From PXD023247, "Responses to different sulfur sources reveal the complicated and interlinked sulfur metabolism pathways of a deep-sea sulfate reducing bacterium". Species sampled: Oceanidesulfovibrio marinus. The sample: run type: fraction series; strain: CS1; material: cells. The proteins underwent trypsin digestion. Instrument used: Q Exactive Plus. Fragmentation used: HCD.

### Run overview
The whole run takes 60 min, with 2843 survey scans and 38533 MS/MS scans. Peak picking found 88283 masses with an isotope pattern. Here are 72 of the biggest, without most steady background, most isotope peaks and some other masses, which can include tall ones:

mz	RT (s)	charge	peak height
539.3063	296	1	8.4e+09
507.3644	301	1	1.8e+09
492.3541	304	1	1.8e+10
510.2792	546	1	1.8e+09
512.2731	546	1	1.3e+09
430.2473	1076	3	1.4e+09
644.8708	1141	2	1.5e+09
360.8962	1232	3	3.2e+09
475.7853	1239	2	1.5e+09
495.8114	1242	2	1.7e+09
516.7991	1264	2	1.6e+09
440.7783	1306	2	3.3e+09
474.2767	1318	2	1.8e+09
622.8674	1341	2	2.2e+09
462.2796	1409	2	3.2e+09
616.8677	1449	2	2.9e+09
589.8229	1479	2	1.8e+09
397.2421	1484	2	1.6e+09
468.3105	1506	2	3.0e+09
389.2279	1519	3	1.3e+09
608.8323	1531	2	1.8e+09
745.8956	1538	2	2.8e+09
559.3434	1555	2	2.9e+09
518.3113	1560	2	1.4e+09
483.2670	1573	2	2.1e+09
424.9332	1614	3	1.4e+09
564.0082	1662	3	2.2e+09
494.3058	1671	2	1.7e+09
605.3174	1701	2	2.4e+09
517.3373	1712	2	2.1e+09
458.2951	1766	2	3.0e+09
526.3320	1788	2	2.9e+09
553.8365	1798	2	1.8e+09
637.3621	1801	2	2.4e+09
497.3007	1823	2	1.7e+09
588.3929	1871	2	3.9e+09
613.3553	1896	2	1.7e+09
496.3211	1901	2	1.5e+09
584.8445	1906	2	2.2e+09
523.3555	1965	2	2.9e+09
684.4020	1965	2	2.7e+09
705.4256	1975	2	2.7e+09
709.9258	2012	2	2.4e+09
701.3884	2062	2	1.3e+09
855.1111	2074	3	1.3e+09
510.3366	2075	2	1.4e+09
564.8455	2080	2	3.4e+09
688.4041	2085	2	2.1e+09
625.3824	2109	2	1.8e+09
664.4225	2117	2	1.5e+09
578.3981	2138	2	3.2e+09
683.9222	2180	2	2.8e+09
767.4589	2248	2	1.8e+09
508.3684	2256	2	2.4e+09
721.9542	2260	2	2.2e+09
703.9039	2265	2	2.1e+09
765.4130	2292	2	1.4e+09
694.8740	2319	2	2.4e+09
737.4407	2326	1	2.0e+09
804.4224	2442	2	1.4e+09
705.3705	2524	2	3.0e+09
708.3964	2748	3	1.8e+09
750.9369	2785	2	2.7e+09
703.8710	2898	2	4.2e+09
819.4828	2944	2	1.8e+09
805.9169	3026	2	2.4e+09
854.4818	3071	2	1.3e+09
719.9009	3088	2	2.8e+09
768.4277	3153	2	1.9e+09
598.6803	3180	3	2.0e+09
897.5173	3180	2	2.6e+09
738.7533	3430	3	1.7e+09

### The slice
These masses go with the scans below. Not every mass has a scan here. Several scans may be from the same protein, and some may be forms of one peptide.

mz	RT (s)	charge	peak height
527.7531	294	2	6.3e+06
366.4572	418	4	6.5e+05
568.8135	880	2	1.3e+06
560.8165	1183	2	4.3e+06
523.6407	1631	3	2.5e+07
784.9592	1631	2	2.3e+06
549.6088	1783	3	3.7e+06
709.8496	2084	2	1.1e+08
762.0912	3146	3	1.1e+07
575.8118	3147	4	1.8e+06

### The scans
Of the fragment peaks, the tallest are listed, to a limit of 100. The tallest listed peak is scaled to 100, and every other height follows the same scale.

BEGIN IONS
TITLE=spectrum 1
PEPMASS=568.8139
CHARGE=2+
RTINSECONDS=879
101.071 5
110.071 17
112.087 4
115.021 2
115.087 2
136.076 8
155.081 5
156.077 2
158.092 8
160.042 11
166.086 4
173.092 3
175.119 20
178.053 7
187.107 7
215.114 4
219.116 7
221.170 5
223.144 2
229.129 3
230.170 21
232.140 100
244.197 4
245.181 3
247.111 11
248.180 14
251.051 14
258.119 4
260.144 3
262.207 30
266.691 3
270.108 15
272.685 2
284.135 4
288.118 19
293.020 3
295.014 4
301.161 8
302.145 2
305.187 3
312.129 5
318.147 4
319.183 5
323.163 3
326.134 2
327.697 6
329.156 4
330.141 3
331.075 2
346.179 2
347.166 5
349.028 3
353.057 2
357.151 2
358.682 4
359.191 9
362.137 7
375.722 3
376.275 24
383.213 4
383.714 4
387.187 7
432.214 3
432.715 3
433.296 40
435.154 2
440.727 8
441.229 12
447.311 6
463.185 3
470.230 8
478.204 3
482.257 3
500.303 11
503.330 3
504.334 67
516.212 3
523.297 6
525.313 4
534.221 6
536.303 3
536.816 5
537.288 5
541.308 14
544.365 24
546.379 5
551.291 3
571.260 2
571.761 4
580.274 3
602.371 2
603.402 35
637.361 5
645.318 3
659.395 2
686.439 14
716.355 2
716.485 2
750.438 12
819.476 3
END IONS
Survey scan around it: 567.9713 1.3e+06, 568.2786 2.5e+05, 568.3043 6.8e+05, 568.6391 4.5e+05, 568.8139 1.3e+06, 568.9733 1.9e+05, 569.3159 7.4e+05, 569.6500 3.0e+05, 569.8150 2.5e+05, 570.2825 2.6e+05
Annotation: 376.275 = y1 +K[TMT6plex], 433.296 = y2 +G, 504.334 = y3 +A, 603.402 = y4 +V, 750.438 = y5 +M[Oxidation], 375.722 = y5++, 173.092 = b2 +AT, 288.118 = b3 +D, 387.187 = b4 +V, 534.221 = b5 +M[Oxidation], 686.439 = y5-CH4SO, 155.081 = b2-H2O, 270.108 = b3-H2O, 516.212 = b5-H2O, 359.191 = a4, 536.816 = p-CH4SO++, 318.147 = internal-M[Oxidation]VA, 346.179 = internal-VM[Oxidation]V, 362.137 = internal-DVM[Oxidation], 463.185 = internal-TDVM[Oxidation], 230.170 = tag ion
Interpretation: ATDVM[Oxidation]VAGK[TMT6plex] (almost certain)
Source protein: Adenosylhomocysteinase (ahcY, A0A6P1ZNC1)

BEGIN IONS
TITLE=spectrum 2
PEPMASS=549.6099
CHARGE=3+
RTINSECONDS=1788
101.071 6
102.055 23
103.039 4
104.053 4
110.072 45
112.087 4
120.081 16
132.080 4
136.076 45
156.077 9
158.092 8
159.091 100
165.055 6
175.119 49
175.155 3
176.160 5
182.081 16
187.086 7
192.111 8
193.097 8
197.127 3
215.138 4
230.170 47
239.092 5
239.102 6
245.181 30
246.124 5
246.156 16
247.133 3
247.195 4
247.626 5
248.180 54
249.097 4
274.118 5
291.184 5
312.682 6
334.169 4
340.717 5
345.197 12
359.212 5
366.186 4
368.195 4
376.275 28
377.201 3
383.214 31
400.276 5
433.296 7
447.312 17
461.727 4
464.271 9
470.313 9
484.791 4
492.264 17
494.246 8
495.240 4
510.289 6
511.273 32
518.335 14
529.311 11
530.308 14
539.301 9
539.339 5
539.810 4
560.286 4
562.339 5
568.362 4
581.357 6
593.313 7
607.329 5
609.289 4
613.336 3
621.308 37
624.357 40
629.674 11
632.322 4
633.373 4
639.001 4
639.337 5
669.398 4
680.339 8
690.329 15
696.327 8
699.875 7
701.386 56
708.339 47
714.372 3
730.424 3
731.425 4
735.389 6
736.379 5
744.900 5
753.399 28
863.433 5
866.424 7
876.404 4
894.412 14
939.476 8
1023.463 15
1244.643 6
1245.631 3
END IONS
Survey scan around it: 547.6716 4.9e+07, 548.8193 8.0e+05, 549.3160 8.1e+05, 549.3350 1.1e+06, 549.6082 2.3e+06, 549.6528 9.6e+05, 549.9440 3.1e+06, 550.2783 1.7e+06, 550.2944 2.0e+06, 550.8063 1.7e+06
Annotation: 175.119 = y1 +R, 246.156 = y2 +A, 383.214 = y3 +H, 192.111 = y3++, 511.273 = y4 +Q, 624.357 = y5 +L, 312.682 = y5++, 753.399 = y6 +E, 377.201 = y6++, 939.476 = y7 +W, 345.197 = b1 +[TMT6plex]-D, 492.264 = b2 +F, 621.308 = b3 +Q[Deamidated], 708.339 = b4 +S, 894.412 = b5 +W, 1023.463 = b6 +E, 158.092 = y1-NH3, 366.186 = y3-NH3, 494.246 = y4-NH3, 247.626 = y4-NH3++, 607.329 = y5-NH3, 735.389 = y6-H2O, 736.379 = y6-NH3, 368.195 = y6-H2O++, 461.727 = y7-NH3++, 690.329 = b4-H2O, 876.404 = b5-H2O, 464.271 = a2, 593.313 = a3, 866.424 = a5, 246.124 = internal-SW-CO, 274.118 = internal-SW, 101.071 = imm Q, 102.055 = imm E, 110.072 = imm H, 112.087 = imm R-NH3, 120.081 = imm F, 159.091 = imm W, 230.170 = tag ion
Interpretation: [TMT6plex]-DFQ[Deamidated]SWELQHAR (almost certain)
Source protein: Universal stress protein (DQK91_15740, A0A6P1ZDY6)

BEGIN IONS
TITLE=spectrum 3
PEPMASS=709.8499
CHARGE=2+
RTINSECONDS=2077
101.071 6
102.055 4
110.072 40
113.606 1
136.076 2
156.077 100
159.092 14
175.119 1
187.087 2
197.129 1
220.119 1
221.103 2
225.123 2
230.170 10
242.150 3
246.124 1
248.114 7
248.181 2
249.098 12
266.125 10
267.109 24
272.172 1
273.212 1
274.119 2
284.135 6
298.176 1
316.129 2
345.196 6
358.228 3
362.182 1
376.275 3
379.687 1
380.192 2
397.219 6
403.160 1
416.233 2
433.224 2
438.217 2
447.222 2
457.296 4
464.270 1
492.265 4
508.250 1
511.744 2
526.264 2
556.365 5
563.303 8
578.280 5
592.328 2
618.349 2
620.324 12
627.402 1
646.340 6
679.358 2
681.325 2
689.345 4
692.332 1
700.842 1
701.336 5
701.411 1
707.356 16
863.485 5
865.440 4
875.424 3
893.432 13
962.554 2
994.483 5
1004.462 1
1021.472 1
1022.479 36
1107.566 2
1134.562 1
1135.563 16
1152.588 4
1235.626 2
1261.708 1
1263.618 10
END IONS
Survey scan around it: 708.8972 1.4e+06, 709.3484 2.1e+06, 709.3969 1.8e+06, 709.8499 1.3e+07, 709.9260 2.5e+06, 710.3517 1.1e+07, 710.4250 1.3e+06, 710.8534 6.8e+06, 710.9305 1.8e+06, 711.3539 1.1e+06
Annotation: 156.077 = y1 +H, 284.135 = y2 +Q, 397.219 = y3 +L, 526.264 = y4 +E, 345.196 = b1 +[TMT6plex]-D, 492.265 = b2 +F, 620.324 = b3 +Q, 707.356 = b4 +S, 893.432 = b5 +W, 1022.479 = b6 +E, 1135.563 = b7 +L, 1263.618 = b8 +Q, 266.125 = y2-H2O, 267.109 = y2-NH3, 380.192 = y3-NH3, 508.250 = y4-H2O, 689.345 = b4-H2O, 875.424 = b5-H2O, 1004.462 = b6-H2O, 464.270 = a2, 592.328 = a3, 679.358 = a4, 865.440 = a5, 994.483 = a6, 1107.566 = a7, 1235.626 = a8, 700.842 = p-H2O++, 701.336 = p-NH3++, 242.150 = internal-LQ, 246.124 = internal-SW-CO, 274.119 = internal-SW, 316.129 = internal-WE, 403.160 = internal-SWE, 101.071 = imm Q, 102.055 = imm E, 110.072 = imm H, 159.092 = imm W, 230.170 = tag ion
Interpretation: [TMT6plex]-DFQSWELQH (almost certain)
Source protein: Universal stress protein (DQK91_15740, A0A6P1ZDY6)

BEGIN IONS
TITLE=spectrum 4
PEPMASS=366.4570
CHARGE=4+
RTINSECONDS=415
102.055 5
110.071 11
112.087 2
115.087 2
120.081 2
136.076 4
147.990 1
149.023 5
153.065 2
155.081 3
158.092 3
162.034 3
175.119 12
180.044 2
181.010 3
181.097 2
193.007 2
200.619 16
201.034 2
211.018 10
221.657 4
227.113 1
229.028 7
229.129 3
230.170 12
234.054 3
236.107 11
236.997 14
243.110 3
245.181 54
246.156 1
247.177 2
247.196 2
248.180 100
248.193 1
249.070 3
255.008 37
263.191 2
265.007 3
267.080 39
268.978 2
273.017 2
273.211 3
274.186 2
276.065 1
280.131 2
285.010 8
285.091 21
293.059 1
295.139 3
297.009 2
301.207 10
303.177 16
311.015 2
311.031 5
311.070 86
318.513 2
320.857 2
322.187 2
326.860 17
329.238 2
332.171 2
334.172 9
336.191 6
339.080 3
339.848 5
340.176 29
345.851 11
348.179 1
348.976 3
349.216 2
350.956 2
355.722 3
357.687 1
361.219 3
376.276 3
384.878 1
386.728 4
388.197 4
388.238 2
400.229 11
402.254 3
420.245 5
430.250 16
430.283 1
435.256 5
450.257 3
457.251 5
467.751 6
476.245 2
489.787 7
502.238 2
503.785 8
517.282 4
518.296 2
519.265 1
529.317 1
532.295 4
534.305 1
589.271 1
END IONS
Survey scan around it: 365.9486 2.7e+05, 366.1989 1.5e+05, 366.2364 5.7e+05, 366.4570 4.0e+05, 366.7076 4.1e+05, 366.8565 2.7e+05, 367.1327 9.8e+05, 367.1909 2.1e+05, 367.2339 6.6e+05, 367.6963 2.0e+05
Annotation: 175.119 = y1 +R, 246.156 = y2 +A, 303.177 = y3 +G, 400.229 = y4 +P, 200.619 = y4++, 457.251 = y5 +G, 229.129 = y5++, 467.751 = y9++, 517.282 = y10++ +V, 301.207 = b1 +[TMT6plex]-A, 430.250 = b2 +E, 529.317 = b3 +V, 386.728 = b5++ +SR, 435.256 = b6++ +P, 503.785 = b7++ +H, 336.191 = b7+++, 532.295 = b8++ +G, 158.092 = y1-NH3, 273.211 = a1, 402.254 = a2, 102.055 = imm E, 110.071 = imm H, 112.087 = imm R-NH3, 230.170 = tag ion
Interpretation: [TMT6plex]-AEVSRPHGPGAR (almost certain)
Source protein: Glycolate oxidase iron-sulfur subunit (DQK91_02405, A0A6P1ZLH0)

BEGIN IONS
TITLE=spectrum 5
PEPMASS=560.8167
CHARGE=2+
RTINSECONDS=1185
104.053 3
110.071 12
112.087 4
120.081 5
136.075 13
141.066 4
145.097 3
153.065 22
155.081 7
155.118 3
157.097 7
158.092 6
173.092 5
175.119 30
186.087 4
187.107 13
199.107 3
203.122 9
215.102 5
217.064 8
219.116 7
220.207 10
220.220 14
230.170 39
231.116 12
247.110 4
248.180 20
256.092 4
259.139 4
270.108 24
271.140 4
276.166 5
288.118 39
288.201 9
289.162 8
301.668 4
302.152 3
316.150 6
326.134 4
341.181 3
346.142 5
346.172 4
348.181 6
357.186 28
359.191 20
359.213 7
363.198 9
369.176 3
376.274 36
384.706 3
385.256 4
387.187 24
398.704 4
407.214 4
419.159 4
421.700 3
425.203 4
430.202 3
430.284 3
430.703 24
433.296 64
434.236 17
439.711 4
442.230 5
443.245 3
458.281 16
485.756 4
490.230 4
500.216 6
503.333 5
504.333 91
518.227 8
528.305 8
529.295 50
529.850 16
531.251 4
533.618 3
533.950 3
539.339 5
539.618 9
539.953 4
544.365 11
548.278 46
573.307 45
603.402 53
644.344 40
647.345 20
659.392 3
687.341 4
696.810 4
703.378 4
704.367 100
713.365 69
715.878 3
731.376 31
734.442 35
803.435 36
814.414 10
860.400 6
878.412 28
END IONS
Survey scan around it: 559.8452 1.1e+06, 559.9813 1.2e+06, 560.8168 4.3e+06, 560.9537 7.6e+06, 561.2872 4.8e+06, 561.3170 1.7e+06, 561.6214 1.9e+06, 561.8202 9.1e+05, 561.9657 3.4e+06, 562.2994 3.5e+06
Compared with scan 1, the neutral mass is about 15.99 Da lighter. Shared peaks include scan 1's b2, b3, b4, y1, y2, y3 and y4. Moved by the same mass: scan 1's b5 to 518.227, y5 to 734.442.
Annotation: 376.274 = y1 +K[TMT6plex], 433.296 = y2 +G, 504.333 = y3 +A, 603.402 = y4 +V, 734.442 = y5 +M, 173.092 = b2 +AT, 288.118 = b3 +D, 387.187 = b4 +V, 518.227 = b5 +M, 359.213 = y5-NH3++, 155.081 = b2-H2O, 270.108 = b3-H2O, 369.176 = b4-H2O, 500.216 = b5-H2O, 145.097 = a2, 359.191 = a4, 490.230 = a5, 302.152 = internal-MVA, 316.150 = internal-TDV, 346.142 = internal-DVM, 104.053 = imm M, 230.170 = tag ion
Interpretation: ATDVMVAGK[TMT6plex] (almost certain)
Source protein: Adenosylhomocysteinase (ahcY, A0A6P1ZNC1)

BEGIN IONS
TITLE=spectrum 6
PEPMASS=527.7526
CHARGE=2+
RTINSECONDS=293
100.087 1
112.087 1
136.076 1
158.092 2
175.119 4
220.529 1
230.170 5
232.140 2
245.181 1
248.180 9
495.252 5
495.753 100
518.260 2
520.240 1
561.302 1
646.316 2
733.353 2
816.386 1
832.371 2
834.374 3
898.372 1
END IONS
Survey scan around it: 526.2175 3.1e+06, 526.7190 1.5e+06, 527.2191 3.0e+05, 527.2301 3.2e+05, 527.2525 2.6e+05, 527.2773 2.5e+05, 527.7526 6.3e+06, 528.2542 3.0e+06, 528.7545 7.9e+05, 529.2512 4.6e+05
Annotation: 175.119 = y1 +R, 518.260 = b3 +[TMT6plex]-GC[Carbamidomethyl]A, 646.316 = b4 +Q, 733.353 = b5 +S, 158.092 = y1-NH3, 816.386 = b6-CH4SO, 495.753 = p-CH4SO++, 112.087 = imm R-NH3, 230.170 = tag ion
Interpretation: [TMT6plex]-GC[Carbamidomethyl]AQSM[Oxidation]R (highly likely)
Source protein: Adenosylhomocysteinase (ahcY, A0A6P1ZNC1)

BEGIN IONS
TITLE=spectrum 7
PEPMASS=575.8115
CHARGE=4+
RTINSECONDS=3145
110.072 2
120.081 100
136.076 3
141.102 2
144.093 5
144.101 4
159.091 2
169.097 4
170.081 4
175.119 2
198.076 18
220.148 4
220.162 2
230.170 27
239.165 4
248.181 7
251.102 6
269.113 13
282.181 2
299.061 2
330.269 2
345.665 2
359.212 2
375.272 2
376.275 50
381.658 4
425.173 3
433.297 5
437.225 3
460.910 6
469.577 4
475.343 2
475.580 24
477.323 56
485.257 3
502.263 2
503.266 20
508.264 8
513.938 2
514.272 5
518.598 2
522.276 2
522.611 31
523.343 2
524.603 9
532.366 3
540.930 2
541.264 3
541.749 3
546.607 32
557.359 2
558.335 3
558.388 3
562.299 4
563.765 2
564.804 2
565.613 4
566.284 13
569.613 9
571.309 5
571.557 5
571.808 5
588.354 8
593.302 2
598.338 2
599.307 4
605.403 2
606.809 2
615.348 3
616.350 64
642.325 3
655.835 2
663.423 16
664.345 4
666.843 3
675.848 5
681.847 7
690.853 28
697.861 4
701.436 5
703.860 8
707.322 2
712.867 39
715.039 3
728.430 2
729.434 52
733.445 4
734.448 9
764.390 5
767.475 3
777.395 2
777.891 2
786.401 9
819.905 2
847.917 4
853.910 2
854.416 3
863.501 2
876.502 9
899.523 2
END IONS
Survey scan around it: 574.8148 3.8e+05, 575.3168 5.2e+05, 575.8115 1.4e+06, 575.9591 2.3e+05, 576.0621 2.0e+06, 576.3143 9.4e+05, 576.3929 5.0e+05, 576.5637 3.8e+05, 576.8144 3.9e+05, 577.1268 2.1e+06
Annotation: 376.275 = y1 +K[TMT6plex], 477.323 = y2 +T, 239.165 = y2++, 663.423 = y4 +SV, 664.345 = y10++, 712.867 = y11++ +P, 786.401 = y12++ +F, 359.212 = b1 +[TMT6plex]-E, 503.266 = b3 +GS, 616.350 = b4 +L, 729.434 = b5 +L, 876.502 = b6 +F, 563.765 = y8-NH3++, 703.860 = y11-H2O++, 777.395 = y12-H2O++, 777.891 = y12-NH3++, 485.257 = b3-H2O, 598.338 = b4-H2O, 588.354 = a4, 701.436 = a5, 571.309 = p-H2O++++, 571.557 = p-NH3++++, 141.102 = internal-PA-CO, 169.097 = internal-PA, 282.181 = internal-PAI, 120.081 = imm F, 230.170 = tag ion, 571.808 = p-NH3++++ isotope
Interpretation: [TMT6plex]-EGSLLFPAINVNDSVTK[TMT6plex] with a calcium ion in place of two protons (+37.947 Da) (unlocalised) (highly likely)
Source protein: Adenosylhomocysteinase (ahcY, A0A6P1ZNC1)

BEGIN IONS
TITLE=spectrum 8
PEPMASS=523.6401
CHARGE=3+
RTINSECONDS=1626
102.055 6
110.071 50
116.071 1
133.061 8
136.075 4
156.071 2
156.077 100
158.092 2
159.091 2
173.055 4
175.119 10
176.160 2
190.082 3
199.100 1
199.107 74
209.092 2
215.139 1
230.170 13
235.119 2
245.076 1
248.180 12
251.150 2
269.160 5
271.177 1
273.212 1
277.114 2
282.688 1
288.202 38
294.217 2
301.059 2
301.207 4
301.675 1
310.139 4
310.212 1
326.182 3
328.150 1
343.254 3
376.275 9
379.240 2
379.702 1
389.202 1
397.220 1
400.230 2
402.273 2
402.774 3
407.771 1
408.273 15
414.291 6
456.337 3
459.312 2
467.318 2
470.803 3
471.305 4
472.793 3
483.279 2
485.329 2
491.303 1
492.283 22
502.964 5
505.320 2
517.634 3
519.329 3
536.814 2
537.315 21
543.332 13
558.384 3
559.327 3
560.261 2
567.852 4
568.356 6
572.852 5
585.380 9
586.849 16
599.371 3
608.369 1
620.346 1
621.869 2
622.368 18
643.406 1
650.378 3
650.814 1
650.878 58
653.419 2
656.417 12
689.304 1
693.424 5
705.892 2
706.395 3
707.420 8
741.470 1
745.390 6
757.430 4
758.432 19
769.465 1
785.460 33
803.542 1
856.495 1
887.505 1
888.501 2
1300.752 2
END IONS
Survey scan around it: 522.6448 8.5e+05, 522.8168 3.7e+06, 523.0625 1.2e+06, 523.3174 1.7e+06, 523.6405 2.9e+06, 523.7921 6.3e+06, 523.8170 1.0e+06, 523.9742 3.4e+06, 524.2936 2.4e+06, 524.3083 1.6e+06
Annotation: 156.077 = y1 +H, 269.160 = y2 +L, 326.182 = y3 +G, 397.220 = y4 +A, 294.217 = b1++ +[TMT6plex]-K[TMT6plex], 408.273 = b3++ +LD, 472.793 = b4++ +E, 537.315 = b5++ +E, 586.849 = b6++ +V, 622.368 = b7++ +A, 1300.752 = b8 +G, 650.878 = b8++, 707.420 = b9++ +L, 251.150 = y2-H2O, 517.634 = p-H2O+++, 245.076 = internal-DE, 102.055 = imm E, 110.071 = imm H, 230.170 = tag ion
Interpretation: [TMT6plex]-K[TMT6plex]LDEEVAGLH (almost certain)
Source protein: Adenosylhomocysteinase (ahcY, A0A6P1ZNC1)

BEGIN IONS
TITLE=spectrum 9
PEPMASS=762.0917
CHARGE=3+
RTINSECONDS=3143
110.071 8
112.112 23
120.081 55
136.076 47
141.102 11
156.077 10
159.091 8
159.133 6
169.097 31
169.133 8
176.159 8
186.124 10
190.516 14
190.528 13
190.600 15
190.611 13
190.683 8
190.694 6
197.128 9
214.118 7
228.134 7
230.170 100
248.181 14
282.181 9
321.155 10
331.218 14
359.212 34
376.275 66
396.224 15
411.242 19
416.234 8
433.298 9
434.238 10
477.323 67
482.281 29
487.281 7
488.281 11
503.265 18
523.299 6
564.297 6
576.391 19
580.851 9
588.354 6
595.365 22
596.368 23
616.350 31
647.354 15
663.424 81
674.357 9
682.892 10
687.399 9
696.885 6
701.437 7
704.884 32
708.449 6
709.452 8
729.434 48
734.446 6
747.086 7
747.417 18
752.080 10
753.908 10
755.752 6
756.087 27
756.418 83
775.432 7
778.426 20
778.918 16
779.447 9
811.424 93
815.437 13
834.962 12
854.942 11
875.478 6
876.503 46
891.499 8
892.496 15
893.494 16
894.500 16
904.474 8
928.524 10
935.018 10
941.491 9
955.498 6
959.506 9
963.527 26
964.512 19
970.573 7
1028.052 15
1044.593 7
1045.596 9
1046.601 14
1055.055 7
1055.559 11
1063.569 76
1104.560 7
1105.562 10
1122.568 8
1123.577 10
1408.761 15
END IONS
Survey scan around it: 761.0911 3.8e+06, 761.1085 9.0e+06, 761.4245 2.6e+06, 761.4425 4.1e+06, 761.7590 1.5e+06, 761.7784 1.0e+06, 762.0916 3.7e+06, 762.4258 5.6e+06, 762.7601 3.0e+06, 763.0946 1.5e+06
Compared with scan 7, this peptide measures about 15.96 Da lighter. The peaks in common include that scan's b1, b3, b4, b5, b6, y1, y2 and y4. Shifted by that mass, divided by the ion's charge: scan 7's y11++ to 704.884.
Annotation: 376.275 = y1 +K[TMT6plex], 477.323 = y2 +T, 576.391 = y3 +V, 663.424 = y4 +S, 564.297 = y8++, 1408.761 = y11 +PAI, 704.884 = y11++, 834.962 = y13++ +LF, 891.499 = y14++ +L, 935.018 = y15++ +S, 963.527 = y16++ +G, 359.212 = b1 +[TMT6plex]-E, 416.234 = b2 +G, 503.265 = b3 +S, 616.350 = b4 +L, 729.434 = b5 +L, 876.503 = b6 +F, 1044.593 = b8 +PA, 647.354 = y10-H2O++, 331.218 = a1, 588.354 = a4, 701.437 = a5, 756.087 = p-H2O+++, 756.418 = p-NH3+++, 141.102 = internal-PA-CO, 169.097 = internal-PA, 186.124 = internal-NV-CO, 214.118 = internal-NV, 228.134 = internal-IN, 282.181 = internal-PAI, 396.224 = internal-PAIN, 120.081 = imm F, 230.170 = tag ion, 1045.596 = b8 isotope
Interpretation: [TMT6plex]-EGSLLFPAINVNDSVTK[TMT6plex] with a sodium ion in place of a proton (+21.982 Da) (unlocalised) (highly likely)
Source protein: Adenosylhomocysteinase (ahcY, A0A6P1ZNC1)

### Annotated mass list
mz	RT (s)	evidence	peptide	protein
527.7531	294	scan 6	[TMT6plex]-GC[Carbamidomethyl]AQSM[Oxidation]R	ahcY
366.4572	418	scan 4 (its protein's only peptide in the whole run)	[TMT6plex]-AEVSRPHGPGAR	Glycolate oxidase iron-sulfur subunit (A0A6P1ZLH0) (rests on one peptide)
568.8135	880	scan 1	ATDVM[Oxidation]VAGK[TMT6plex]	ahcY
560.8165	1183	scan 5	ATDVMVAGK[TMT6plex]	ahcY
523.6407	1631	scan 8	[TMT6plex]-K[TMT6plex]LDEEVAGLH	ahcY
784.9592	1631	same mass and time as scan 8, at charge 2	[TMT6plex]-K[TMT6plex]LDEEVAGLH	ahcY
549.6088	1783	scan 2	[TMT6plex]-DFQ[Deamidated]SWELQHAR	Universal stress protein (A0A6P1ZDY6)
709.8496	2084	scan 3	[TMT6plex]-DFQSWELQH	Universal stress protein (A0A6P1ZDY6)
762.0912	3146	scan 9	[TMT6plex]-EGSLLFPAINVNDSVTK[TMT6plex] with a sodium ion in place of a proton (+21.982 Da); the site is not settled	ahcY
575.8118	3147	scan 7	[TMT6plex]-EGSLLFPAINVNDSVTK[TMT6plex] + a calcium ion in place of two protons (+37.947 Da) (site open)	ahcY

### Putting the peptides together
- Scans 1, 5, 6, 7, 8 and 9: 4 peptides of Adenosylhomocysteinase (ahcY, A0A6P1ZNC1). These scans cover residues 216-232, 252-260, 273-279 and 434-443 of its 477 residues.
- Scans 2 and 3: 2 peptides of Universal stress protein (DQK91_15740, A0A6P1ZDY6). These scans cover residues 61-71 of its 155 residues.